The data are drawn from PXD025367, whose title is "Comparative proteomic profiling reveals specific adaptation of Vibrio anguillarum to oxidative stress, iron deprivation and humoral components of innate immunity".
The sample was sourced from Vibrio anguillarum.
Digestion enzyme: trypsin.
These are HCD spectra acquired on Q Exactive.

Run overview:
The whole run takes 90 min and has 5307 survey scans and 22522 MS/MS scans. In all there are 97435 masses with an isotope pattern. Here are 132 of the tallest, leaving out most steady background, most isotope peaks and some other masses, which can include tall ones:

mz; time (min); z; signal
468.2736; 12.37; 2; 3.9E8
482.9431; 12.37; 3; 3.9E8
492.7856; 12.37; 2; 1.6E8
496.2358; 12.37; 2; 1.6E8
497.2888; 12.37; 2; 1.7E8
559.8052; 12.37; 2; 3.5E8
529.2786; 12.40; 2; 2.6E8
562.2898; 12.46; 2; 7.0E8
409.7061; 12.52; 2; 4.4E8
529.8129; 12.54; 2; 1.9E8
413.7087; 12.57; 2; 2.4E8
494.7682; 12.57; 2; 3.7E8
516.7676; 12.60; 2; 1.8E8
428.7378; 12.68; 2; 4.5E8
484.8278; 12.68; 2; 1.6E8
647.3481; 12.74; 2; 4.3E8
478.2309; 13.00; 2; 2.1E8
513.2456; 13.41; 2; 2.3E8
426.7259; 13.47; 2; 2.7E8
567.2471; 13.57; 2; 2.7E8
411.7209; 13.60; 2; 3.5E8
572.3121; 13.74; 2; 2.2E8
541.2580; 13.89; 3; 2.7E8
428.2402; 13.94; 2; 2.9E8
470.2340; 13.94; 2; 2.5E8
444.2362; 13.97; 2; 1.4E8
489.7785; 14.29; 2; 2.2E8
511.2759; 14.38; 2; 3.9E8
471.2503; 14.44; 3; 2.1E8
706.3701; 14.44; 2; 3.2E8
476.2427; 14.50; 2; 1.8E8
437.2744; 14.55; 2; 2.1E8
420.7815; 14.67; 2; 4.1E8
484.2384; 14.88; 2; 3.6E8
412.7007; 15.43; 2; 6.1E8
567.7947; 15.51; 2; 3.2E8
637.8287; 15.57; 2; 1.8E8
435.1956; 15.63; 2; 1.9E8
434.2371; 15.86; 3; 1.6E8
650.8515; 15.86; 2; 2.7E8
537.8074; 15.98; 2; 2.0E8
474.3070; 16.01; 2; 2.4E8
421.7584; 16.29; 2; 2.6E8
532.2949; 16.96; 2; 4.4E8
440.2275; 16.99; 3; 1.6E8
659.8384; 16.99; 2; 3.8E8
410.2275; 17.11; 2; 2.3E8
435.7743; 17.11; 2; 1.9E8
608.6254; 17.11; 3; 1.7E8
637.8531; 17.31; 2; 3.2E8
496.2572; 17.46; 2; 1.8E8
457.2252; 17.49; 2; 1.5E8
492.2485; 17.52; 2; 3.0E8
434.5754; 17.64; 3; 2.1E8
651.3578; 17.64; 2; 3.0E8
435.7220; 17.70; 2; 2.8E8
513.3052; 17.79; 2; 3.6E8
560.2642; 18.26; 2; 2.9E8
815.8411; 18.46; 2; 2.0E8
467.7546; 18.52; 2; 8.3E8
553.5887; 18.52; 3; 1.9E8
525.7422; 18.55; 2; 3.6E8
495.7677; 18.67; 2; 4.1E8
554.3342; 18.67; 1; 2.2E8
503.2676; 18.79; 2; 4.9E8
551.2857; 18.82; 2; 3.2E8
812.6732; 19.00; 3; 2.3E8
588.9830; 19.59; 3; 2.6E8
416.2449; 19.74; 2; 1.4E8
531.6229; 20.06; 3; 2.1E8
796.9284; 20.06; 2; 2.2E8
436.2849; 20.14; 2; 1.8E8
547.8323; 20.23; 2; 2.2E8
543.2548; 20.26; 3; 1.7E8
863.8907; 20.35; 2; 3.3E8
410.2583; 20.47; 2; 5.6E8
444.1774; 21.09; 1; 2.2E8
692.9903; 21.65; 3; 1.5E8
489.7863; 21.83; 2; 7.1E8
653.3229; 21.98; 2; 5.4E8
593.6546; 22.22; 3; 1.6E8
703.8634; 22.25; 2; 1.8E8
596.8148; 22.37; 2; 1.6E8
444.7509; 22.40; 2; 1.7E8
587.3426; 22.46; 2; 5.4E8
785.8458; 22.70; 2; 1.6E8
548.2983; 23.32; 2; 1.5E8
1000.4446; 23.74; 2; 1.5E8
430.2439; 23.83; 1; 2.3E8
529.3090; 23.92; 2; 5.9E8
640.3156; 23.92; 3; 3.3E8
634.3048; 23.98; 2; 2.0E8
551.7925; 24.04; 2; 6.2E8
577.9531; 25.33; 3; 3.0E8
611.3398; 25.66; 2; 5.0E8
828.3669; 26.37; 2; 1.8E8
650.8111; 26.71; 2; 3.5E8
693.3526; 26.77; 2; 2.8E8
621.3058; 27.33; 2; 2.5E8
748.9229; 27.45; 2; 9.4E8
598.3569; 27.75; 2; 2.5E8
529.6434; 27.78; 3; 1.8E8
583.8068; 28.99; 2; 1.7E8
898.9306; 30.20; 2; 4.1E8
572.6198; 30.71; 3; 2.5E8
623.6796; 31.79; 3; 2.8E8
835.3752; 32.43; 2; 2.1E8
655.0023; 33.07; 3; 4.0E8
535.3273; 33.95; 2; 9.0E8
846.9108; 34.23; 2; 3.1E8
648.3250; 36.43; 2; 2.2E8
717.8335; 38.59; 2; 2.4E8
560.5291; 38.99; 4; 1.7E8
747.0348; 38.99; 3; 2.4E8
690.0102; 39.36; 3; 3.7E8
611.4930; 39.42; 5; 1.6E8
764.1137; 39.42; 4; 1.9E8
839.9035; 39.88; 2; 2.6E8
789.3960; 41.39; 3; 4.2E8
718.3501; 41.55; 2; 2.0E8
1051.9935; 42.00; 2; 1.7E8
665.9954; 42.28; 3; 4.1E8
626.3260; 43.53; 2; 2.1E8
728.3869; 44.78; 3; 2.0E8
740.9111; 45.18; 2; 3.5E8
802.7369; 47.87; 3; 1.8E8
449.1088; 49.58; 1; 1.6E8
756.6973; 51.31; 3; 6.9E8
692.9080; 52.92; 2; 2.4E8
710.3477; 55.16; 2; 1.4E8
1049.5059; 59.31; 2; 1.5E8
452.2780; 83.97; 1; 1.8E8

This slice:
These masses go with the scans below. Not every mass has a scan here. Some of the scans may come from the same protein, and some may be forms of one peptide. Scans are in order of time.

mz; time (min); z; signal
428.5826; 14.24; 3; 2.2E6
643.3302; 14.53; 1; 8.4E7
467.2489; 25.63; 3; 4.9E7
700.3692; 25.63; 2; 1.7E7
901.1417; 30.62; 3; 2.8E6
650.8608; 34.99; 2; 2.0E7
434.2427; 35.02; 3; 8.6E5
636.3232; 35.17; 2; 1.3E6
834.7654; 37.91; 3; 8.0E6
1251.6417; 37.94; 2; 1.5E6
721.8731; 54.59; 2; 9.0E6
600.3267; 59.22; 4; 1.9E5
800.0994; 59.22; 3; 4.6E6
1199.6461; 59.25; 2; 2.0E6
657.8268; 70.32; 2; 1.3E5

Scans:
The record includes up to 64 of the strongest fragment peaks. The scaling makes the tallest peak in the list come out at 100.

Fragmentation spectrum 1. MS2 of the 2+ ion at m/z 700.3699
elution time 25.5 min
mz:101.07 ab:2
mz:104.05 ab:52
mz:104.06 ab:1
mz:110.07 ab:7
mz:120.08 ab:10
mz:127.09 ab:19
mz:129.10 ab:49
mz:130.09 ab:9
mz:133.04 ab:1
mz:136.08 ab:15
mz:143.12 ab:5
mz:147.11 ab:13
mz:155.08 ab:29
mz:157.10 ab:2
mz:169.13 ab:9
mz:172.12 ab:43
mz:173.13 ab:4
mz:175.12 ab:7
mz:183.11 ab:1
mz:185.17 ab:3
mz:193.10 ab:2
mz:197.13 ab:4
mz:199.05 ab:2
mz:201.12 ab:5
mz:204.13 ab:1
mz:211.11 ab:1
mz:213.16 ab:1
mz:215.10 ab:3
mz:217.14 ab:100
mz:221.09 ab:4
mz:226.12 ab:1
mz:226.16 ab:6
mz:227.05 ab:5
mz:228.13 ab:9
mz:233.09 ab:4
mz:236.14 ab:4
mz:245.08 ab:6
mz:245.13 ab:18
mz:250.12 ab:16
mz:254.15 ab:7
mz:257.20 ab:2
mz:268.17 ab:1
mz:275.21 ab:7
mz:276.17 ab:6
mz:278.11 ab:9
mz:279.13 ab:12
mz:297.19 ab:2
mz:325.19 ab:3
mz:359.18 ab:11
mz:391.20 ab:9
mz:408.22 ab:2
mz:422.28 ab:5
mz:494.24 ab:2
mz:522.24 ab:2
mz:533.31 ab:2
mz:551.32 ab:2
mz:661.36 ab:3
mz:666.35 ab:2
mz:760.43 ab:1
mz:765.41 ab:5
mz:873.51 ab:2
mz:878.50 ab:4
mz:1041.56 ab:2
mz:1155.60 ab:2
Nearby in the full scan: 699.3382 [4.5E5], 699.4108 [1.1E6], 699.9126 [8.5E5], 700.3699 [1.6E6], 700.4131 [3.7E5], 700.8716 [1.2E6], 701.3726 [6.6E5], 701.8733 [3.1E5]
Best candidate: MINYLVDEFKK
Assignment confidence: very strong, 99%
Alternative assignments: n/a
Source protein: Chaperone protein DnaK (dnaK, A0A191W292)
Assigned peaks:
mz:101.07 ab:2 unassigned
mz:104.05 ab:52 imm(M)
mz:104.06 ab:1 unassigned
mz:110.07 ab:7 unassigned
mz:120.08 ab:10 imm(F)
mz:127.09 ab:19 unassigned
mz:129.10 ab:49 y1-H2O
mz:130.09 ab:9 y1-NH3
mz:133.04 ab:1 unassigned
mz:136.08 ab:15 imm(Y)
mz:143.12 ab:5 unassigned
mz:147.11 ab:13 y1
mz:155.08 ab:29 unassigned
mz:157.10 ab:2 unassigned
mz:169.13 ab:9 unassigned
mz:172.12 ab:43 unassigned
mz:173.13 ab:4 unassigned
mz:175.12 ab:7 unassigned
mz:183.11 ab:1 unassigned
mz:185.17 ab:3 int LV-CO
mz:193.10 ab:2 unassigned
mz:197.13 ab:4 unassigned
mz:199.05 ab:2 unassigned
mz:201.12 ab:5 unassigned
mz:204.13 ab:1 unassigned
mz:211.11 ab:1 unassigned
mz:213.16 ab:1 int LV
mz:215.10 ab:3 int VD
mz:217.14 ab:100 a2
mz:221.09 ab:4 unassigned
mz:226.12 ab:1 unassigned
mz:226.16 ab:6 unassigned
mz:227.05 ab:5 unassigned
mz:228.13 ab:9 int IN
mz:233.09 ab:4 unassigned
mz:236.14 ab:4 unassigned
mz:245.08 ab:6 int DE
mz:245.13 ab:18 b2
mz:250.12 ab:16 int NY-CO
mz:254.15 ab:7 unassigned
mz:257.20 ab:2 y2-H2O
mz:268.17 ab:1 unassigned
mz:275.21 ab:7 y2
mz:276.17 ab:6 int FK
mz:278.11 ab:9 int NY
mz:279.13 ab:12 unassigned
mz:297.19 ab:2 unassigned
mz:325.19 ab:3 unassigned
mz:359.18 ab:11 b3
mz:391.20 ab:9 int INY
mz:408.22 ab:2 unassigned
mz:422.28 ab:5 y3
mz:494.24 ab:2 a4
mz:522.24 ab:2 b4
mz:533.31 ab:2 y4-H2O
mz:551.32 ab:2 y4
mz:661.36 ab:3 unassigned
mz:666.35 ab:2 y5
mz:760.43 ab:1 unassigned
mz:765.41 ab:5 y6
mz:873.51 ab:2 unassigned
mz:878.50 ab:4 y7
mz:1041.56 ab:2 y8
mz:1155.60 ab:2 y9

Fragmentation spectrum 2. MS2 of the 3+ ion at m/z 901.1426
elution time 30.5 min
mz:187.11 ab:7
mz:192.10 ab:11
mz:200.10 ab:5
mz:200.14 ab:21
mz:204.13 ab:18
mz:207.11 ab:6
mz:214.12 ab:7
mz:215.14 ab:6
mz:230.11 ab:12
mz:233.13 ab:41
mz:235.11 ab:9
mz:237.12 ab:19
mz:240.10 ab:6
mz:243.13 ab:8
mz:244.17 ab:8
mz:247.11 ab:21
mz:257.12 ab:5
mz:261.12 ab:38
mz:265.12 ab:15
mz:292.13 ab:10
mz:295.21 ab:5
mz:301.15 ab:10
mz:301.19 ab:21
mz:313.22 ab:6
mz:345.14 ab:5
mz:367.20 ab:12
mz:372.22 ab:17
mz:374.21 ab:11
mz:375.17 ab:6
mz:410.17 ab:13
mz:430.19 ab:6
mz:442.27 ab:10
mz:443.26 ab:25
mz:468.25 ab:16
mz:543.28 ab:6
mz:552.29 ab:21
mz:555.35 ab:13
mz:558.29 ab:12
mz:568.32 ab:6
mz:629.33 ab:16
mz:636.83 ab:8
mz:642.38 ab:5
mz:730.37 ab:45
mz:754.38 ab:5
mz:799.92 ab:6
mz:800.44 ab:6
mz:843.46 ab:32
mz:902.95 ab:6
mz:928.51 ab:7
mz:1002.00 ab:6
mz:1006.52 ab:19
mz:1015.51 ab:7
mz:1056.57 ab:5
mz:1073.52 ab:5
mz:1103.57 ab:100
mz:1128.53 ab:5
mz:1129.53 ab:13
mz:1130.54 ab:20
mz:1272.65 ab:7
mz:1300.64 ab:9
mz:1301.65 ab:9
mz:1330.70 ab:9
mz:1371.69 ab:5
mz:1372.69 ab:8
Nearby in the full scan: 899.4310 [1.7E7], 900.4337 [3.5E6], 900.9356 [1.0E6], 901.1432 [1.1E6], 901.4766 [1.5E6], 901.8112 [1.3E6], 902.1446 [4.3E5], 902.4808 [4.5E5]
Best candidate: AKIELSSAQQTDVNLPYITADAAGPK
Assignment confidence: very strong, 99%
Alternative assignments: n/a
Source protein: Chaperone protein DnaK (dnaK, A0A191W292)
Assigned peaks:
mz:187.11 ab:7 unassigned
mz:192.10 ab:11 unassigned
mz:200.10 ab:5 int AQ
mz:200.14 ab:21 b2
mz:204.13 ab:18 unassigned
mz:207.11 ab:6 unassigned
mz:214.12 ab:7 int VN
mz:215.14 ab:6 int IT
mz:230.11 ab:12 int QT
mz:233.13 ab:41 int PY-CO
mz:235.11 ab:9 unassigned
mz:237.12 ab:19 unassigned
mz:240.10 ab:6 unassigned
mz:243.13 ab:8 int IE
mz:244.17 ab:8 y2
mz:247.11 ab:21 unassigned
mz:257.12 ab:5 int QQ
mz:261.12 ab:38 int PY
mz:265.12 ab:15 unassigned
mz:292.13 ab:10 unassigned
mz:295.21 ab:5 b3-H2O
mz:301.15 ab:10 unassigned
mz:301.19 ab:21 y3
mz:313.22 ab:6 b3
mz:345.14 ab:5 int QTD
mz:367.20 ab:12 unassigned
mz:372.22 ab:17 y4
mz:374.21 ab:11 int LPY
mz:375.17 ab:6 unassigned
mz:410.17 ab:13 unassigned
mz:430.19 ab:6 int TDVN
mz:442.27 ab:10 b4
mz:443.26 ab:25 y5
mz:468.25 ab:16 unassigned
mz:543.28 ab:6 y11-H2O^2
mz:552.29 ab:21 y11^2
mz:555.35 ab:13 b5
mz:558.29 ab:12 y6
mz:568.32 ab:6 unassigned
mz:629.33 ab:16 y7
mz:636.83 ab:8 b12^2
mz:642.38 ab:5 b6
mz:730.37 ab:45 y8
mz:754.38 ab:5 unassigned
mz:799.92 ab:6 b15^2
mz:800.44 ab:6 unassigned
mz:843.46 ab:32 y9
mz:902.95 ab:6 unassigned
mz:928.51 ab:7 b9
mz:1002.00 ab:6 unassigned
mz:1006.52 ab:19 y10
mz:1015.51 ab:7 unassigned
mz:1056.57 ab:5 b10
mz:1073.52 ab:5 unassigned
mz:1103.57 ab:100 y11
mz:1128.53 ab:5 unassigned
mz:1129.53 ab:13 unassigned
mz:1130.54 ab:20 unassigned
mz:1272.65 ab:7 b12
mz:1300.64 ab:9 unassigned
mz:1301.65 ab:9 unassigned
mz:1330.70 ab:9 y13
mz:1371.69 ab:5 unassigned
mz:1372.69 ab:8 unassigned

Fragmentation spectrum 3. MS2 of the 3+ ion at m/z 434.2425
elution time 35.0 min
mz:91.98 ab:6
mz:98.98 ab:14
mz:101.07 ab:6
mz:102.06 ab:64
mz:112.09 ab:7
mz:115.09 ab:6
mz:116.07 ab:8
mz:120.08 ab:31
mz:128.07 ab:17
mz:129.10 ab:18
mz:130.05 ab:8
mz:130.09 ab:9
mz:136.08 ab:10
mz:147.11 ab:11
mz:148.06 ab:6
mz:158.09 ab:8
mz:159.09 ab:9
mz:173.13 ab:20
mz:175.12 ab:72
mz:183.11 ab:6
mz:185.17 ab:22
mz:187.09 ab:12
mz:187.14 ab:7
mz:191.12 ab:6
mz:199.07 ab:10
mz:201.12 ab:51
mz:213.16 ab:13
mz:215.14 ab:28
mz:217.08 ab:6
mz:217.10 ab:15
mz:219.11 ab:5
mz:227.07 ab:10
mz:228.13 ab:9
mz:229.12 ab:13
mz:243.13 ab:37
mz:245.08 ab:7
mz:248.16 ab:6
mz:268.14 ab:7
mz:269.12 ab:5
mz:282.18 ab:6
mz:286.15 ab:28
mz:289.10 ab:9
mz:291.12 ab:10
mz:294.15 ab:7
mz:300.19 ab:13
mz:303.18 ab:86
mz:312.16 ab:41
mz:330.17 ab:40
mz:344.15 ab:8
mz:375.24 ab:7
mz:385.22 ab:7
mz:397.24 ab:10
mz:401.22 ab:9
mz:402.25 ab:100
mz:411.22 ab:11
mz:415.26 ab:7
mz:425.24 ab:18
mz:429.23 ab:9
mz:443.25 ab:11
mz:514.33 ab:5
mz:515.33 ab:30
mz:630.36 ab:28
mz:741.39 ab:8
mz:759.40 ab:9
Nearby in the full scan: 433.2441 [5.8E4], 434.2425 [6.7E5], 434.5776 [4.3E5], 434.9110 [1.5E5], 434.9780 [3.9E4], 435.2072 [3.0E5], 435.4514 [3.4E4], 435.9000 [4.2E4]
Best candidate: LESLVEDLVQR
Assignment confidence: very strong, 99%
Alternative assignments: n/a
Source protein: Chaperone protein DnaK (dnaK, A0A191W292)
Assigned peaks:
mz:91.98 ab:6 unassigned
mz:98.98 ab:14 unassigned
mz:101.07 ab:6 imm(Q)
mz:102.06 ab:64 imm(E)
mz:112.09 ab:7 imm(R-NH3)
mz:115.09 ab:6 unassigned
mz:116.07 ab:8 unassigned
mz:120.08 ab:31 unassigned
mz:128.07 ab:17 unassigned
mz:129.10 ab:18 unassigned
mz:130.05 ab:8 unassigned
mz:130.09 ab:9 unassigned
mz:136.08 ab:10 unassigned
mz:147.11 ab:11 unassigned
mz:148.06 ab:6 unassigned
mz:158.09 ab:8 y1-NH3
mz:159.09 ab:9 unassigned
mz:173.13 ab:20 int SL-CO
mz:175.12 ab:72 y1
mz:183.11 ab:6 int SL-H2O
mz:185.17 ab:22 int LV-CO
mz:187.09 ab:12 unassigned
mz:187.14 ab:7 unassigned
mz:191.12 ab:6 unassigned
mz:199.07 ab:10 int ES-H2O
mz:201.12 ab:51 int SL
mz:213.16 ab:13 int LV
mz:215.14 ab:28 a2
mz:217.08 ab:6 int ES
mz:217.10 ab:15 unassigned
mz:219.11 ab:5 unassigned
mz:227.07 ab:10 int ED-H2O
mz:228.13 ab:9 int VQ
mz:229.12 ab:13 int VE
mz:243.13 ab:37 b2
mz:245.08 ab:7 int ED
mz:248.16 ab:6 unassigned
mz:268.14 ab:7 unassigned
mz:269.12 ab:5 unassigned
mz:282.18 ab:6 int SLV-H2O
mz:286.15 ab:28 y2-NH3
mz:289.10 ab:9 unassigned
mz:291.12 ab:10 unassigned
mz:294.15 ab:7 unassigned
mz:300.19 ab:13 int SLV
mz:303.18 ab:86 y2
mz:312.16 ab:41 b3-H2O
mz:330.17 ab:40 b3
mz:344.15 ab:8 int VED
mz:375.24 ab:7 unassigned
mz:385.22 ab:7 y3-NH3
mz:397.24 ab:10 unassigned
mz:401.22 ab:9 unassigned
mz:402.25 ab:100 y3
mz:411.22 ab:11 unassigned
mz:415.26 ab:7 a4
mz:425.24 ab:18 b4-H2O
mz:429.23 ab:9 int ESLV
mz:443.25 ab:11 b4
mz:514.33 ab:5 unassigned
mz:515.33 ab:30 y4
mz:630.36 ab:28 y5
mz:741.39 ab:8 y6-H2O
mz:759.40 ab:9 y6

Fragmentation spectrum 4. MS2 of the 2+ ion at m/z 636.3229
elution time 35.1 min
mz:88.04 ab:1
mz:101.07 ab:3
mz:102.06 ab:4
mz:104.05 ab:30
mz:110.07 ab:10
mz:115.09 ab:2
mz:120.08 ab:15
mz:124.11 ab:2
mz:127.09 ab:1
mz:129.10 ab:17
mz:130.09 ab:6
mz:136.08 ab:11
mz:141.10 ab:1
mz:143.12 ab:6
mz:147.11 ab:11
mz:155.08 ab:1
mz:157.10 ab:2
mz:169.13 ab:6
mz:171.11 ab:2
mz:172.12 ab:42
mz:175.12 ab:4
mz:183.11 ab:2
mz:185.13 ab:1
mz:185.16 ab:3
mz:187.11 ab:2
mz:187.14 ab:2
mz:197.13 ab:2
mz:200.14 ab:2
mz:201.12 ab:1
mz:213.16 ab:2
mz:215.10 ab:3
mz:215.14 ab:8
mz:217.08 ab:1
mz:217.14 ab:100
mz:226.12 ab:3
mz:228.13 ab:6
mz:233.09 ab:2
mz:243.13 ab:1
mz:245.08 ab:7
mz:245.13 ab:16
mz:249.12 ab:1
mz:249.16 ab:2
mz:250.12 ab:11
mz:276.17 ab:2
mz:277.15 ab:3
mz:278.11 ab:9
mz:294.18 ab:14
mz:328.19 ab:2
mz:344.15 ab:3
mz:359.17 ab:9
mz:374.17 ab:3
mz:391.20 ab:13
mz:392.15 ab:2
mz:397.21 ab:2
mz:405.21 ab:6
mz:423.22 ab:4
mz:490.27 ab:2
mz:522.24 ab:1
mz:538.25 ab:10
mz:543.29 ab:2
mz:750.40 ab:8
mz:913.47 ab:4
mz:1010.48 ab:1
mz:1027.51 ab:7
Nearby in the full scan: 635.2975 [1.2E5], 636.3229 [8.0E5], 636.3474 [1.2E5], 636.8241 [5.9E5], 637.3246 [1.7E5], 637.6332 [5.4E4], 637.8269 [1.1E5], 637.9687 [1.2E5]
Against scan 1, this peptide measures about 128.09 Da lighter. The peaks in common include scan 1's b2, b3, b4 and y1. Moved by the same mass: that scan's y3 to 294.18 (y2 here), y4 to 423.22 (y3 here), y5 to 538.25 (y4 here), y7 to 750.40 (y6 here), y8 to 913.47 (y7 here).
Best candidate: MINYLVDEFK
Assignment confidence: very strong, 99%
Alternative assignments: n/a
Source protein: Chaperone protein DnaK (dnaK, A0A191W292)
Assigned peaks:
mz:88.04 ab:1 imm(D)
mz:101.07 ab:3 unassigned
mz:102.06 ab:4 imm(E)
mz:104.05 ab:30 imm(M)
mz:110.07 ab:10 unassigned
mz:115.09 ab:2 unassigned
mz:120.08 ab:15 imm(F)
mz:124.11 ab:2 unassigned
mz:127.09 ab:1 unassigned
mz:129.10 ab:17 y1-H2O
mz:130.09 ab:6 y1-NH3
mz:136.08 ab:11 imm(Y)
mz:141.10 ab:1 unassigned
mz:143.12 ab:6 unassigned
mz:147.11 ab:11 y1
mz:155.08 ab:1 unassigned
mz:157.10 ab:2 unassigned
mz:169.13 ab:6 unassigned
mz:171.11 ab:2 unassigned
mz:172.12 ab:42 unassigned
mz:175.12 ab:4 unassigned
mz:183.11 ab:2 unassigned
mz:185.13 ab:1 unassigned
mz:185.16 ab:3 int LV-CO
mz:187.11 ab:2 int VD-CO
mz:187.14 ab:2 unassigned
mz:197.13 ab:2 unassigned
mz:200.14 ab:2 int IN-CO
mz:201.12 ab:1 unassigned
mz:213.16 ab:2 int LV
mz:215.10 ab:3 int VD
mz:215.14 ab:8 unassigned
mz:217.08 ab:1 int DE-CO
mz:217.14 ab:100 a2
mz:226.12 ab:3 unassigned
mz:228.13 ab:6 int IN
mz:233.09 ab:2 unassigned
mz:243.13 ab:1 unassigned
mz:245.08 ab:7 int DE
mz:245.13 ab:16 b2
mz:249.12 ab:1 unassigned
mz:249.16 ab:2 unassigned
mz:250.12 ab:11 int NY-CO
mz:276.17 ab:2 y2-H2O
mz:277.15 ab:3 y2-NH3
mz:278.11 ab:9 int NY
mz:294.18 ab:14 y2
mz:328.19 ab:2 int LVD
mz:344.15 ab:3 int VDE
mz:359.17 ab:9 b3
mz:374.17 ab:3 unassigned
mz:391.20 ab:13 int INY
mz:392.15 ab:2 int DEF
mz:397.21 ab:2 unassigned
mz:405.21 ab:6 y3-H2O
mz:423.22 ab:4 y3
mz:490.27 ab:2 int NYLV
mz:522.24 ab:1 b4
mz:538.25 ab:10 y4
mz:543.29 ab:2 unassigned
mz:750.40 ab:8 y6
mz:913.47 ab:4 y7
mz:1010.48 ab:1 y8-NH3
mz:1027.51 ab:7 y8

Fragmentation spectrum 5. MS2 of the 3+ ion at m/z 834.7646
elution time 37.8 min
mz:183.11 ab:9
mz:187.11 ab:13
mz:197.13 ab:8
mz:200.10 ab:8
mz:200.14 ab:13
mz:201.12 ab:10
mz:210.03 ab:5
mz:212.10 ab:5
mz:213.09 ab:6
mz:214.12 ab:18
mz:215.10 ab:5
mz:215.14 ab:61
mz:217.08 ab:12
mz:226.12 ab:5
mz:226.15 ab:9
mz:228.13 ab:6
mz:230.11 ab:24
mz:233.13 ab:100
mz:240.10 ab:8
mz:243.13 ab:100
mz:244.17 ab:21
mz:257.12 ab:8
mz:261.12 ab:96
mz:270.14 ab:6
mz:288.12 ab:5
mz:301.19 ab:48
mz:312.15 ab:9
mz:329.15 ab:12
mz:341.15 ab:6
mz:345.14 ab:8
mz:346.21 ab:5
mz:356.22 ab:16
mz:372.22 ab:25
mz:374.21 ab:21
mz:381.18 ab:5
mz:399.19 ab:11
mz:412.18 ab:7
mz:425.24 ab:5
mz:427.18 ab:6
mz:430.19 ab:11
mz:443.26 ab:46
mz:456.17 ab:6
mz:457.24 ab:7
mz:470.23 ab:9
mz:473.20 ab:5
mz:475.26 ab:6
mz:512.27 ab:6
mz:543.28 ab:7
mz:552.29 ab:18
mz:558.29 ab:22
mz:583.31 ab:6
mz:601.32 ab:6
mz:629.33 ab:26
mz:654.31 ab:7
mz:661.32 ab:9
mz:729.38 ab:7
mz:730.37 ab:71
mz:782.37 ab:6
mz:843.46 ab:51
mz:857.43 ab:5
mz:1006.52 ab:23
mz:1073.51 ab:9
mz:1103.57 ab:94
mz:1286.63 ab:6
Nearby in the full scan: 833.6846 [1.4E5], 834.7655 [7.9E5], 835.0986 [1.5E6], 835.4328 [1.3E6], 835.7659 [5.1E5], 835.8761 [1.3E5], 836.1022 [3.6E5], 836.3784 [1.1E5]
Against scan 2, this peptide measures about 199.13 Da lighter. The peaks in common include scan 2's y5, y6, y7, y8, y9, y10, y11 and y11^2. Shifted by that mass: scan 2's b4 to 243.13 (b2 here), b5 to 356.22 (b3 here), b9 to 729.38 (b7 here), b10 to 857.43 (b8 here), b12 to 1073.51 (b10 here).
Best candidate: IELSSAQQTDVNLPYITADAAGPK
Assignment confidence: very strong, 99%
Alternative assignments: n/a
Source protein: Chaperone protein DnaK (dnaK, A0A191W292)
Assigned peaks:
mz:183.11 ab:9 int LS-H2O
mz:187.11 ab:13 int DV-CO
mz:197.13 ab:8 unassigned
mz:200.10 ab:8 int AQ
mz:200.14 ab:13 int NL-CO
mz:201.12 ab:10 int LS
mz:210.03 ab:5 unassigned
mz:212.10 ab:5 int QT-H2O
mz:213.09 ab:6 unassigned
mz:214.12 ab:18 int VN
mz:215.10 ab:5 int DV
mz:215.14 ab:61 a2
mz:217.08 ab:12 int TD
mz:226.12 ab:5 int AGP
mz:226.15 ab:9 y2-H2O
mz:228.13 ab:6 int NL
mz:230.11 ab:24 int QT
mz:233.13 ab:100 int PY-CO
mz:240.10 ab:8 unassigned
mz:243.13 ab:100 b2
mz:244.17 ab:21 y2
mz:257.12 ab:8 int QQ
mz:261.12 ab:96 int PY
mz:270.14 ab:6 unassigned
mz:288.12 ab:5 int TAD
mz:301.19 ab:48 y3
mz:312.15 ab:9 unassigned
mz:329.15 ab:12 int DVN
mz:341.15 ab:6 unassigned
mz:345.14 ab:8 int QTD
mz:346.21 ab:5 unassigned
mz:356.22 ab:16 b3
mz:372.22 ab:25 y4
mz:374.21 ab:21 int LPY
mz:381.18 ab:5 unassigned
mz:399.19 ab:11 unassigned
mz:412.18 ab:7 unassigned
mz:425.24 ab:5 b4-H2O
mz:427.18 ab:6 unassigned
mz:430.19 ab:11 int TDVN
mz:443.26 ab:46 y5
mz:456.17 ab:6 unassigned
mz:457.24 ab:7 unassigned
mz:470.23 ab:9 unassigned
mz:473.20 ab:5 int QQTD
mz:475.26 ab:6 int PYIT
mz:512.27 ab:6 b5-H2O
mz:543.28 ab:7 y11-H2O^2
mz:552.29 ab:18 y11^2
mz:558.29 ab:22 y6
mz:583.31 ab:6 b6-H2O
mz:601.32 ab:6 b6
mz:629.33 ab:26 y7
mz:654.31 ab:7 unassigned
mz:661.32 ab:9 int PYITAD
mz:729.38 ab:7 b7
mz:730.37 ab:71 y8
mz:782.37 ab:6 unassigned
mz:843.46 ab:51 y9
mz:857.43 ab:5 b8
mz:1006.52 ab:23 y10
mz:1073.51 ab:9 b10
mz:1103.57 ab:94 y11
mz:1286.63 ab:6 b12

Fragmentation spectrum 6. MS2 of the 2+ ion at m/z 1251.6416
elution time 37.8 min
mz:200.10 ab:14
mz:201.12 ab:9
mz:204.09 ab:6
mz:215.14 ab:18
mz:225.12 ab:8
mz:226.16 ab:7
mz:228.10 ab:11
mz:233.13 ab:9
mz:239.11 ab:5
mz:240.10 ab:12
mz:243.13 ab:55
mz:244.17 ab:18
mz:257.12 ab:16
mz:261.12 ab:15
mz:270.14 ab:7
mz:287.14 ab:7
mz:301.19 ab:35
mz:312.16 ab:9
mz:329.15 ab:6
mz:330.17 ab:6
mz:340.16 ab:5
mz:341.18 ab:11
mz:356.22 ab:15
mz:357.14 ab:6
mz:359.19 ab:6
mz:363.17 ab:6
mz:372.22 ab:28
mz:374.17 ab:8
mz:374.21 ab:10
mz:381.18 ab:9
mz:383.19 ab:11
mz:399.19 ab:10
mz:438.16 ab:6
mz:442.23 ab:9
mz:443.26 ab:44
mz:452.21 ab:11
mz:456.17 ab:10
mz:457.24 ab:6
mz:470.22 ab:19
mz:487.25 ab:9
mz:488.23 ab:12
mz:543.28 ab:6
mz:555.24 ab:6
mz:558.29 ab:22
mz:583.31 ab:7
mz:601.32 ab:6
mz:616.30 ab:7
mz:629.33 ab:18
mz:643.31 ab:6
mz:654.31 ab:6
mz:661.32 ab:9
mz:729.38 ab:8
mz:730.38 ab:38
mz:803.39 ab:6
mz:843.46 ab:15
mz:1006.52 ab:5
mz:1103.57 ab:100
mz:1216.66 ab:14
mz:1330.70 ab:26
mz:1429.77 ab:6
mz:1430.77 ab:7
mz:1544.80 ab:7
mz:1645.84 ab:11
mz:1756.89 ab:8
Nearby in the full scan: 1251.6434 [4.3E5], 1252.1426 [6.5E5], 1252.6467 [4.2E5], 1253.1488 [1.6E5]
The same neutral mass as scan 5, in a different charge state and at about the same time. Shared peaks include scan 5's y4, y5, y6, y7, y8, y9, y10 and y11.
Best candidate: IELSSAQQTDVNLPYITADAAGPK
Assignment confidence: very strong, 99%
Alternative assignments: n/a
Source protein: Chaperone protein DnaK (dnaK, A0A191W292)
Assigned peaks:
mz:200.10 ab:14 int AQ
mz:201.12 ab:9 int LS
mz:204.09 ab:6 unassigned
mz:215.14 ab:18 a2
mz:225.12 ab:8 b2-H2O
mz:226.16 ab:7 y2-H2O
mz:228.10 ab:11 unassigned
mz:233.13 ab:9 int PY-CO
mz:239.11 ab:5 unassigned
mz:240.10 ab:12 unassigned
mz:243.13 ab:55 b2
mz:244.17 ab:18 y2
mz:257.12 ab:16 int QQ
mz:261.12 ab:15 int PY
mz:270.14 ab:7 unassigned
mz:287.14 ab:7 int SAQ
mz:301.19 ab:35 y3
mz:312.16 ab:9 int ELS-H2O
mz:329.15 ab:6 int DVN
mz:330.17 ab:6 int ELS
mz:340.16 ab:5 unassigned
mz:341.18 ab:11 unassigned
mz:356.22 ab:15 b3
mz:357.14 ab:6 unassigned
mz:359.19 ab:6 int LSSA
mz:363.17 ab:6 unassigned
mz:372.22 ab:28 y4
mz:374.17 ab:8 int SSAQ
mz:374.21 ab:10 int LPY
mz:381.18 ab:9 unassigned
mz:383.19 ab:11 unassigned
mz:399.19 ab:10 unassigned
mz:438.16 ab:6 unassigned
mz:442.23 ab:9 int DVNL
mz:443.26 ab:44 y5
mz:452.21 ab:11 unassigned
mz:456.17 ab:10 unassigned
mz:457.24 ab:6 unassigned
mz:470.22 ab:19 unassigned
mz:487.25 ab:9 unassigned
mz:488.23 ab:12 unassigned
mz:543.28 ab:6 unassigned
mz:555.24 ab:6 unassigned
mz:558.29 ab:22 y6
mz:583.31 ab:7 b6-H2O
mz:601.32 ab:6 b6
mz:616.30 ab:7 unassigned
mz:629.33 ab:18 y7
mz:643.31 ab:6 unassigned
mz:654.31 ab:6 unassigned
mz:661.32 ab:9 int PYITAD
mz:729.38 ab:8 b7
mz:730.38 ab:38 y8
mz:803.39 ab:6 unassigned
mz:843.46 ab:15 y9
mz:1006.52 ab:5 y10
mz:1103.57 ab:100 y11
mz:1216.66 ab:14 y12
mz:1330.70 ab:26 y13
mz:1429.77 ab:6 y14
mz:1430.77 ab:7 y14 13C
mz:1544.80 ab:7 y15
mz:1645.84 ab:11 y16
mz:1756.89 ab:8 y17-NH3

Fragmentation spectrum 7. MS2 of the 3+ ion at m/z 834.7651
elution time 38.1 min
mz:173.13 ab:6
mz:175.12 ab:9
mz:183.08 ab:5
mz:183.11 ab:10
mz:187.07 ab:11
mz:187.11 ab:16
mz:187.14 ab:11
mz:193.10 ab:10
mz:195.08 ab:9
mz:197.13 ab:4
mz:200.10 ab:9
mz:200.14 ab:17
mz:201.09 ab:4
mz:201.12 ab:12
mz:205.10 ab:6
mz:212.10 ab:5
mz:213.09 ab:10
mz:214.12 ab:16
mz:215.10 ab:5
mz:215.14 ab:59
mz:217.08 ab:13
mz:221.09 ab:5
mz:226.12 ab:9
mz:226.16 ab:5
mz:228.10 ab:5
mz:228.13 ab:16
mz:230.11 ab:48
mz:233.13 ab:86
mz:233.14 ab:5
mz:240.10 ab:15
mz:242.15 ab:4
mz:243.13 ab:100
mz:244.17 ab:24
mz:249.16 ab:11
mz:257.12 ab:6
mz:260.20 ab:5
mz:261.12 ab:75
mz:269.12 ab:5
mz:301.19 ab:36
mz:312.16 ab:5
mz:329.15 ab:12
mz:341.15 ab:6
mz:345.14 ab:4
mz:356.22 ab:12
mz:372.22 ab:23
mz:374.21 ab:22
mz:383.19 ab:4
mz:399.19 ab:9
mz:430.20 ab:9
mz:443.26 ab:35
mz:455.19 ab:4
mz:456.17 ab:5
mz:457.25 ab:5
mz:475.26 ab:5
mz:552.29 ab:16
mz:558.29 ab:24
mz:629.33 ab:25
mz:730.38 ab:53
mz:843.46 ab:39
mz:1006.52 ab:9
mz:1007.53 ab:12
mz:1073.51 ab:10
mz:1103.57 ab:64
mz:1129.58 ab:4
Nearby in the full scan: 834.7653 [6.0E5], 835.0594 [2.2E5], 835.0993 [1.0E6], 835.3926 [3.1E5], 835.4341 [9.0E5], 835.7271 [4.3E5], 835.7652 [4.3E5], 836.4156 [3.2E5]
The same precursor as scan 5 and at about the same time. Shared peaks include scan 5's y5, y6, y7, y8, y9, y10, y11 and y11^2.
Best candidate: IELSSAQQTDVNLPYITADAAGPK
Assignment confidence: very strong, 99%
Alternative assignments: n/a
Source protein: Chaperone protein DnaK (dnaK, A0A191W292)
Assigned peaks:
mz:173.13 ab:6 int LS-CO
mz:175.12 ab:9 unassigned
mz:183.08 ab:5 unassigned
mz:183.11 ab:10 int LS-H2O
mz:187.07 ab:11 int AD
mz:187.11 ab:16 int DV-CO
mz:187.14 ab:11 unassigned
mz:193.10 ab:10 unassigned
mz:195.08 ab:9 unassigned
mz:197.13 ab:4 unassigned
mz:200.10 ab:9 int AQ
mz:200.14 ab:17 int NL-CO
mz:201.09 ab:4 unassigned
mz:201.12 ab:12 int LS
mz:205.10 ab:6 unassigned
mz:212.10 ab:5 int QT-H2O
mz:213.09 ab:10 unassigned
mz:214.12 ab:16 int VN
mz:215.10 ab:5 int DV
mz:215.14 ab:59 a2
mz:217.08 ab:13 int TD
mz:221.09 ab:5 unassigned
mz:226.12 ab:9 int AGP
mz:226.16 ab:5 y2-H2O
mz:228.10 ab:5 unassigned
mz:228.13 ab:16 int NL
mz:230.11 ab:48 int QT
mz:233.13 ab:86 int PY-CO
mz:233.14 ab:5 unassigned
mz:240.10 ab:15 unassigned
mz:242.15 ab:4 unassigned
mz:243.13 ab:100 b2
mz:244.17 ab:24 y2
mz:249.16 ab:11 unassigned
mz:257.12 ab:6 int QQ
mz:260.20 ab:5 unassigned
mz:261.12 ab:75 int PY
mz:269.12 ab:5 unassigned
mz:301.19 ab:36 y3
mz:312.16 ab:5 unassigned
mz:329.15 ab:12 int DVN
mz:341.15 ab:6 unassigned
mz:345.14 ab:4 int QTD
mz:356.22 ab:12 b3
mz:372.22 ab:23 y4
mz:374.21 ab:22 int LPY
mz:383.19 ab:4 unassigned
mz:399.19 ab:9 unassigned
mz:430.20 ab:9 int TDVN
mz:443.26 ab:35 y5
mz:455.19 ab:4 unassigned
mz:456.17 ab:5 unassigned
mz:457.25 ab:5 unassigned
mz:475.26 ab:5 int PYIT
mz:552.29 ab:16 y11^2
mz:558.29 ab:24 y6
mz:629.33 ab:25 y7
mz:730.38 ab:53 y8
mz:843.46 ab:39 y9
mz:1006.52 ab:9 y10
mz:1007.53 ab:12 unassigned
mz:1073.51 ab:10 b10
mz:1103.57 ab:64 y11
mz:1129.58 ab:4 unassigned

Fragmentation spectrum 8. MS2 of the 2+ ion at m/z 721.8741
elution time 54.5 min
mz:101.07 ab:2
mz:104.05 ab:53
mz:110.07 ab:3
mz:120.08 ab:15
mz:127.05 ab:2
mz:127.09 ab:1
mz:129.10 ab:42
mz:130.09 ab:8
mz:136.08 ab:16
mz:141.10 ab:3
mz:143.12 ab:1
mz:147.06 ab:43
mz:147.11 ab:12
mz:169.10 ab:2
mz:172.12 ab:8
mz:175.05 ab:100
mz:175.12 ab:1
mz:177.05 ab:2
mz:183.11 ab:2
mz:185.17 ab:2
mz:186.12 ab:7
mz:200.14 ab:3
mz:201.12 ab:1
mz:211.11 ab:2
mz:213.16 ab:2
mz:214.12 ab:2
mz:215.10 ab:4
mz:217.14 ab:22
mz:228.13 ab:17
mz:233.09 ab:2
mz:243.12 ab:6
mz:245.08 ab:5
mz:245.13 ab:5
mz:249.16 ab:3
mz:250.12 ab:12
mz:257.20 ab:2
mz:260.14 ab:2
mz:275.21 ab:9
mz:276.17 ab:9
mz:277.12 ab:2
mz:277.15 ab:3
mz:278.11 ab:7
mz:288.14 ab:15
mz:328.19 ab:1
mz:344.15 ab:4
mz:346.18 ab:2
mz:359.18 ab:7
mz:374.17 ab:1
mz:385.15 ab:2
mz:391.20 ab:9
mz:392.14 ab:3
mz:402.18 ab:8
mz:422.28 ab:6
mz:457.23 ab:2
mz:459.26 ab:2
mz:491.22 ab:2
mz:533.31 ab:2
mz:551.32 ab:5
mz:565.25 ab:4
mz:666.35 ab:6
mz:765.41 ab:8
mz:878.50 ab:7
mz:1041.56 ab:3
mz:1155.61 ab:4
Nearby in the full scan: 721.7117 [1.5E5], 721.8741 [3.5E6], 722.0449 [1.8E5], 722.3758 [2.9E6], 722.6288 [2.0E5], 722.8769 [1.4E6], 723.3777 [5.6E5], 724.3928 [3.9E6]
Against scan 1, this peptide measures about 43.01 Da heavier. Shared peaks include scan 1's y2, y3, y4, y5, y6, y7, y8 and y9. Shifted by that mass: that scan's b2 to 288.14, b3 to 402.18, b4 to 565.25.
Best candidate: [Carbamyl]-MINYLVDEFKK
Assignment confidence: strong, 85%
Alternative assignments: other (very weak, 15%)
Source protein: Chaperone protein DnaK (dnaK, A0A191W292)
Assigned peaks:
mz:101.07 ab:2 unassigned
mz:104.05 ab:53 imm(M)
mz:110.07 ab:3 unassigned
mz:120.08 ab:15 imm(F)
mz:127.05 ab:2 unassigned
mz:127.09 ab:1 unassigned
mz:129.10 ab:42 y1-H2O
mz:130.09 ab:8 y1-NH3
mz:136.08 ab:16 imm(Y)
mz:141.10 ab:3 unassigned
mz:143.12 ab:1 unassigned
mz:147.06 ab:43 a1
mz:147.11 ab:12 y1
mz:169.10 ab:2 unassigned
mz:172.12 ab:8 unassigned
mz:175.05 ab:100 b1
mz:175.12 ab:1 unassigned
mz:177.05 ab:2 unassigned
mz:183.11 ab:2 unassigned
mz:185.17 ab:2 int LV-CO
mz:186.12 ab:7 unassigned
mz:200.14 ab:3 int IN-CO
mz:201.12 ab:1 unassigned
mz:211.11 ab:2 unassigned
mz:213.16 ab:2 int LV
mz:214.12 ab:2 unassigned
mz:215.10 ab:4 int VD
mz:217.14 ab:22 unassigned
mz:228.13 ab:17 int IN
mz:233.09 ab:2 unassigned
mz:243.12 ab:6 unassigned
mz:245.08 ab:5 int DE
mz:245.13 ab:5 unassigned
mz:249.16 ab:3 int YL-CO
mz:250.12 ab:12 int NY-CO
mz:257.20 ab:2 y2-H2O
mz:260.14 ab:2 a2
mz:275.21 ab:9 y2
mz:276.17 ab:9 int FK
mz:277.12 ab:2 int EF
mz:277.15 ab:3 int YL
mz:278.11 ab:7 int NY
mz:288.14 ab:15 b2
mz:328.19 ab:1 int LVD
mz:344.15 ab:4 int VDE
mz:346.18 ab:2 unassigned
mz:359.18 ab:7 unassigned
mz:374.17 ab:1 unassigned
mz:385.15 ab:2 b3-NH3
mz:391.20 ab:9 int INY
mz:392.14 ab:3 int DEF
mz:402.18 ab:8 b3
mz:422.28 ab:6 y3
mz:457.23 ab:2 int LVDE
mz:459.26 ab:2 unassigned
mz:491.22 ab:2 int VDEF
mz:533.31 ab:2 y4-H2O
mz:551.32 ab:5 y4
mz:565.25 ab:4 b4
mz:666.35 ab:6 y5
mz:765.41 ab:8 y6
mz:878.50 ab:7 y7
mz:1041.56 ab:3 y8
mz:1155.61 ab:4 y9

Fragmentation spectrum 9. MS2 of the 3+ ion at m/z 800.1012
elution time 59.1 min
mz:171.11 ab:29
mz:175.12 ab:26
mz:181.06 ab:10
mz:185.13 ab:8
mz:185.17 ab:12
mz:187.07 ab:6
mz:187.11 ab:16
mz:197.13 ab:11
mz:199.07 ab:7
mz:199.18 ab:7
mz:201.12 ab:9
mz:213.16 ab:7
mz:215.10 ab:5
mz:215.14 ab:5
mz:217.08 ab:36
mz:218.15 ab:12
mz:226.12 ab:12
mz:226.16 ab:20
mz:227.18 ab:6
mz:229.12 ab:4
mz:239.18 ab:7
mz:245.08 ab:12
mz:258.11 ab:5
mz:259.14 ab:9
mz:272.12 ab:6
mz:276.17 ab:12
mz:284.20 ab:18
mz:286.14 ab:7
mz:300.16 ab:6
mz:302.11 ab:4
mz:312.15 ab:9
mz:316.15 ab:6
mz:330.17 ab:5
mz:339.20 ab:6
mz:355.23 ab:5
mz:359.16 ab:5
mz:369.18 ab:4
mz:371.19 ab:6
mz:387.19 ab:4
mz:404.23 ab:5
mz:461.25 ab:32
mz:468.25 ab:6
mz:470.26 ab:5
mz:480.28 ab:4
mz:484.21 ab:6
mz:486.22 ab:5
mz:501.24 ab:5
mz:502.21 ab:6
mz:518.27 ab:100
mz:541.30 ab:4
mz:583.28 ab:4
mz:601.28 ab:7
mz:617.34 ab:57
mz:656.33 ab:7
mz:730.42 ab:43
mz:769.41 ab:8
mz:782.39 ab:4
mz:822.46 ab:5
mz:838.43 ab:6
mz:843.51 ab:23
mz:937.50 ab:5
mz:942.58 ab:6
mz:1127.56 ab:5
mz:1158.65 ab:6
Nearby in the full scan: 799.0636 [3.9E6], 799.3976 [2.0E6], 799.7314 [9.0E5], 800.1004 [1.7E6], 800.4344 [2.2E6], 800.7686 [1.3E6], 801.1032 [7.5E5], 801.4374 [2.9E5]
Best candidate: VALADADLSVGDITDVILVGGQTR
Assignment confidence: very strong, 99%
Alternative assignments: n/a
Source protein: Chaperone protein DnaK (dnaK, A0A191W292)
Assigned peaks:
mz:171.11 ab:29 b2
mz:175.12 ab:26 y1
mz:181.06 ab:10 unassigned
mz:185.13 ab:8 int AL
mz:185.17 ab:12 int VI-CO
mz:187.07 ab:6 int AD
mz:187.11 ab:16 int SV
mz:197.13 ab:11 int IT-H2O
mz:199.07 ab:7 int TD-H2O
mz:199.18 ab:7 int IL-CO
mz:201.12 ab:9 int LS
mz:213.16 ab:7 int VI
mz:215.10 ab:5 int DV
mz:215.14 ab:5 int IT
mz:217.08 ab:36 int TD
mz:218.15 ab:12 unassigned
mz:226.12 ab:12 unassigned
mz:226.16 ab:20 unassigned
mz:227.18 ab:6 int IL
mz:229.12 ab:4 int DL
mz:239.18 ab:7 unassigned
mz:245.08 ab:12 unassigned
mz:258.11 ab:5 int ADA
mz:259.14 ab:9 y2-NH3
mz:272.12 ab:6 int VGD
mz:276.17 ab:12 y2
mz:284.20 ab:18 b3
mz:286.14 ab:7 int GDI
mz:300.16 ab:6 int LAD
mz:302.11 ab:4 unassigned
mz:312.15 ab:9 int DIT-H2O
mz:316.15 ab:6 int DLS
mz:330.17 ab:5 int DIT
mz:339.20 ab:6 unassigned
mz:355.23 ab:5 b4
mz:359.16 ab:5 int SVGD
mz:369.18 ab:4 unassigned
mz:371.19 ab:6 int ALAD
mz:387.19 ab:4 int ADLS
mz:404.23 ab:5 y3
mz:461.25 ab:32 y4
mz:468.25 ab:6 unassigned
mz:470.26 ab:5 b5
mz:480.28 ab:4 unassigned
mz:484.21 ab:6 unassigned
mz:486.22 ab:5 unassigned
mz:501.24 ab:5 y5-NH3
mz:502.21 ab:6 unassigned
mz:518.27 ab:100 y5
mz:541.30 ab:4 b6
mz:583.28 ab:4 unassigned
mz:601.28 ab:7 unassigned
mz:617.34 ab:57 y6
mz:656.33 ab:7 b7
mz:730.42 ab:43 y7
mz:769.41 ab:8 b8
mz:782.39 ab:4 unassigned
mz:822.46 ab:5 unassigned
mz:838.43 ab:6 b9-H2O
mz:843.51 ab:23 y8
mz:937.50 ab:5 b10-H2O
mz:942.58 ab:6 y9
mz:1127.56 ab:5 b12
mz:1158.65 ab:6 y11

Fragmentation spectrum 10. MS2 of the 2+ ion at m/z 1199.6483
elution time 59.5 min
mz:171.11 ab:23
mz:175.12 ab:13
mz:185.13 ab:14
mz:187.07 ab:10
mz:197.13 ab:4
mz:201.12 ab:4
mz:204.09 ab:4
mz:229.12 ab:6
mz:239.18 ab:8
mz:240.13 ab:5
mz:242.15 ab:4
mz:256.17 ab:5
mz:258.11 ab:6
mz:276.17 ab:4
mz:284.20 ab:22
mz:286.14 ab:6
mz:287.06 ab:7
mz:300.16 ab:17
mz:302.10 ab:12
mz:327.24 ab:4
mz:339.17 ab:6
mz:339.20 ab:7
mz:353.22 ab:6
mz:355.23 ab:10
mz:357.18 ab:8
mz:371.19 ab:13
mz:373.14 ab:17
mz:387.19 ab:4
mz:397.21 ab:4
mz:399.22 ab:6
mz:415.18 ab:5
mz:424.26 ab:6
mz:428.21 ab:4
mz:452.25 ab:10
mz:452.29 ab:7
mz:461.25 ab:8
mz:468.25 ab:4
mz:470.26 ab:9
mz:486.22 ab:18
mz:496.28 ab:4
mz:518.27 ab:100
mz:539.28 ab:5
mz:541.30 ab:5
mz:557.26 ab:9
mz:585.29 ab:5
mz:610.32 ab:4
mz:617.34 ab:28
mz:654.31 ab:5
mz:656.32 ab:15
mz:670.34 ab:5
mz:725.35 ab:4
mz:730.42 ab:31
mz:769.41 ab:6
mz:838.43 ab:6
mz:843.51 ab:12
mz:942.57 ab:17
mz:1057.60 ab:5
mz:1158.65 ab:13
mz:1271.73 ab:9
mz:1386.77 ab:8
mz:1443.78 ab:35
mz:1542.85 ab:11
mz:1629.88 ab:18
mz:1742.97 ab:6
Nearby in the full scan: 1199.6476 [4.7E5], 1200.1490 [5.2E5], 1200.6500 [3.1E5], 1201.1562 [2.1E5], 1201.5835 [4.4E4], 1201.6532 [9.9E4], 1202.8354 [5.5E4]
The same neutral mass as scan 9, at another charge and at about the same time. Shared peaks include scan 9's y2, y4, y5, y6, y7, y8, y9 and y11.
Best candidate: VALADADLSVGDITDVILVGGQTR
Assignment confidence: very strong, 99%
Alternative assignments: n/a
Source protein: Chaperone protein DnaK (dnaK, A0A191W292)
Assigned peaks:
mz:171.11 ab:23 b2
mz:175.12 ab:13 y1
mz:185.13 ab:14 int AL
mz:187.07 ab:10 int AD
mz:197.13 ab:4 unassigned
mz:201.12 ab:4 int LS
mz:204.09 ab:4 unassigned
mz:229.12 ab:6 int DL
mz:239.18 ab:8 unassigned
mz:240.13 ab:5 unassigned
mz:242.15 ab:4 unassigned
mz:256.17 ab:5 int ALA
mz:258.11 ab:6 int ADA
mz:276.17 ab:4 y2
mz:284.20 ab:22 b3
mz:286.14 ab:6 int GDI
mz:287.06 ab:7 unassigned
mz:300.16 ab:17 int LAD
mz:302.10 ab:12 int DAD
mz:327.24 ab:4 a4
mz:339.17 ab:6 unassigned
mz:339.20 ab:7 unassigned
mz:353.22 ab:6 unassigned
mz:355.23 ab:10 b4
mz:357.18 ab:8 unassigned
mz:371.19 ab:13 int ALAD
mz:373.14 ab:17 int ADAD
mz:387.19 ab:4 int ADLS
mz:397.21 ab:4 unassigned
mz:399.22 ab:6 unassigned
mz:415.18 ab:5 int DADL
mz:424.26 ab:6 unassigned
mz:428.21 ab:4 unassigned
mz:452.25 ab:10 b5-H2O
mz:452.29 ab:7 unassigned
mz:461.25 ab:8 y4
mz:468.25 ab:4 unassigned
mz:470.26 ab:9 b5
mz:486.22 ab:18 unassigned
mz:496.28 ab:4 unassigned
mz:518.27 ab:100 y5
mz:539.28 ab:5 unassigned
mz:541.30 ab:5 b6
mz:557.26 ab:9 unassigned
mz:585.29 ab:5 unassigned
mz:610.32 ab:4 unassigned
mz:617.34 ab:28 y6
mz:654.31 ab:5 unassigned
mz:656.32 ab:15 b7
mz:670.34 ab:5 unassigned
mz:725.35 ab:4 unassigned
mz:730.42 ab:31 y7
mz:769.41 ab:6 b8
mz:838.43 ab:6 b9-H2O
mz:843.51 ab:12 y8
mz:942.57 ab:17 y9
mz:1057.60 ab:5 y10
mz:1158.65 ab:13 y11
mz:1271.73 ab:9 y12
mz:1386.77 ab:8 y13
mz:1443.78 ab:35 y14
mz:1542.85 ab:11 y15
mz:1629.88 ab:18 y16
mz:1742.97 ab:6 y17

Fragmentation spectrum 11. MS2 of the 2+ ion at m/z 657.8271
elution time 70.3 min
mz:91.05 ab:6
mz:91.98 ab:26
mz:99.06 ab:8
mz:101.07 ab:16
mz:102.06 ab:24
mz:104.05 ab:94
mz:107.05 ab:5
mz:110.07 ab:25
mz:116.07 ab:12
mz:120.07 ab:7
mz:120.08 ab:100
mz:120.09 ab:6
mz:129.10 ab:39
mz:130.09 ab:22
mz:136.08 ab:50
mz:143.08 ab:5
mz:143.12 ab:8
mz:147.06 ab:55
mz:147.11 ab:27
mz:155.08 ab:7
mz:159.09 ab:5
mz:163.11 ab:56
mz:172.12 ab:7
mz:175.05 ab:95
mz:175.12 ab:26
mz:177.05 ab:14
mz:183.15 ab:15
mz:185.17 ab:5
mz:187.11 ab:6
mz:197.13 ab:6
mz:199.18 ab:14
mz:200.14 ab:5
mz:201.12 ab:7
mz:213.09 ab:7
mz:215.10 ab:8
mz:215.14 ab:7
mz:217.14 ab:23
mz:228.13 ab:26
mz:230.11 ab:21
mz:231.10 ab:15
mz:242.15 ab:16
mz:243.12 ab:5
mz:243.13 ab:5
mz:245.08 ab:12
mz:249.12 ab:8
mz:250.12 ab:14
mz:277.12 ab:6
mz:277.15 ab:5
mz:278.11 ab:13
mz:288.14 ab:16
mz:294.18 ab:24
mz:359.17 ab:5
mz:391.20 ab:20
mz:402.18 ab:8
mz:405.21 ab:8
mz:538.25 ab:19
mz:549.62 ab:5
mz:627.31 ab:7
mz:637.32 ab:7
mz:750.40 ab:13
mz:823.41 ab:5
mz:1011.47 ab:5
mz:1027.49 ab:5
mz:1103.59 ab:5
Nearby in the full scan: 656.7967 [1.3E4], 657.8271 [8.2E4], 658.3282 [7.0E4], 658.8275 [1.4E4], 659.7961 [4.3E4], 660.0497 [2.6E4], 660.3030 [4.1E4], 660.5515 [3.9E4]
Relative to scan 4, this peptide measures about 43.01 Da heavier. Shared peaks include scan 4's y1, y2, y4 and y6. Moved by the same mass: scan 4's b2 to 288.14, b3 to 402.18.
Best candidate: [Carbamyl]-MINYLVDEFK
Assignment confidence: strong, 90%
Alternative assignments: n/a
Source protein: Chaperone protein DnaK (dnaK, A0A191W292)
Assigned peaks:
mz:91.05 ab:6 unassigned
mz:91.98 ab:26 unassigned
mz:99.06 ab:8 unassigned
mz:101.07 ab:16 unassigned
mz:102.06 ab:24 imm(E)
mz:104.05 ab:94 imm(M)
mz:107.05 ab:5 unassigned
mz:110.07 ab:25 unassigned
mz:116.07 ab:12 unassigned
mz:120.07 ab:7 unassigned
mz:120.08 ab:100 imm(F)
mz:120.09 ab:6 unassigned
mz:129.10 ab:39 y1-H2O
mz:130.09 ab:22 y1-NH3
mz:136.08 ab:50 imm(Y)
mz:143.08 ab:5 unassigned
mz:143.12 ab:8 unassigned
mz:147.06 ab:55 a1
mz:147.11 ab:27 y1
mz:155.08 ab:7 unassigned
mz:159.09 ab:5 unassigned
mz:163.11 ab:56 unassigned
mz:172.12 ab:7 unassigned
mz:175.05 ab:95 b1
mz:175.12 ab:26 unassigned
mz:177.05 ab:14 unassigned
mz:183.15 ab:15 unassigned
mz:185.17 ab:5 unassigned
mz:187.11 ab:6 int VD-CO
mz:197.13 ab:6 unassigned
mz:199.18 ab:14 unassigned
mz:200.14 ab:5 int IN-CO
mz:201.12 ab:7 unassigned
mz:213.09 ab:7 unassigned
mz:215.10 ab:8 int VD
mz:215.14 ab:7 unassigned
mz:217.14 ab:23 unassigned
mz:228.13 ab:26 int IN
mz:230.11 ab:21 unassigned
mz:231.10 ab:15 unassigned
mz:242.15 ab:16 unassigned
mz:243.12 ab:5 unassigned
mz:243.13 ab:5 unassigned
mz:245.08 ab:12 int DE
mz:249.12 ab:8 int EF-CO
mz:250.12 ab:14 int NY-CO
mz:277.12 ab:6 int EF
mz:277.15 ab:5 y2-NH3
mz:278.11 ab:13 int NY
mz:288.14 ab:16 b2
mz:294.18 ab:24 y2
mz:359.17 ab:5 unassigned
mz:391.20 ab:20 int INY
mz:402.18 ab:8 b3
mz:405.21 ab:8 y3-H2O
mz:538.25 ab:19 y4
mz:549.62 ab:5 unassigned
mz:627.31 ab:7 unassigned
mz:637.32 ab:7 y5
mz:750.40 ab:13 y6
mz:823.41 ab:5 unassigned
mz:1011.47 ab:5 unassigned
mz:1027.49 ab:5 unassigned
mz:1103.59 ab:5 unassigned

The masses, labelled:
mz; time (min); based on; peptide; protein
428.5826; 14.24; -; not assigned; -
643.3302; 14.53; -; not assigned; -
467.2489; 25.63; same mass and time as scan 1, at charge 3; MINYLVDEFKK; dnaK
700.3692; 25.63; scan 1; MINYLVDEFKK; dnaK
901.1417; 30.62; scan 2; AKIELSSAQQTDVNLPYITADAAGPK; dnaK
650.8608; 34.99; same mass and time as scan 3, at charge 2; LESLVEDLVQR; dnaK
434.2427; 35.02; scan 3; LESLVEDLVQR; dnaK
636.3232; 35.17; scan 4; MINYLVDEFK; dnaK
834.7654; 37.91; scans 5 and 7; IELSSAQQTDVNLPYITADAAGPK; dnaK
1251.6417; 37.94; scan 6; IELSSAQQTDVNLPYITADAAGPK; dnaK
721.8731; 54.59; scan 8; [Carbamyl]-MINYLVDEFKK; dnaK
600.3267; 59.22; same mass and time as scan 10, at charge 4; VALADADLSVGDITDVILVGGQTR; dnaK
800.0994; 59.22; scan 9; VALADADLSVGDITDVILVGGQTR; dnaK
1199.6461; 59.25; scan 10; VALADADLSVGDITDVILVGGQTR; dnaK
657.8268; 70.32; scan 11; [Carbamyl]-MINYLVDEFK; dnaK

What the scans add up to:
- Scans 1, 2, 3, 4, 5, 6, 7, 8, 9, 10 and 11: 6 peptides of Chaperone protein DnaK (dnaK, A0A191W292). These scans cover residues 235-245, 268-293, 304-314 and 321-344 of its 635 residues.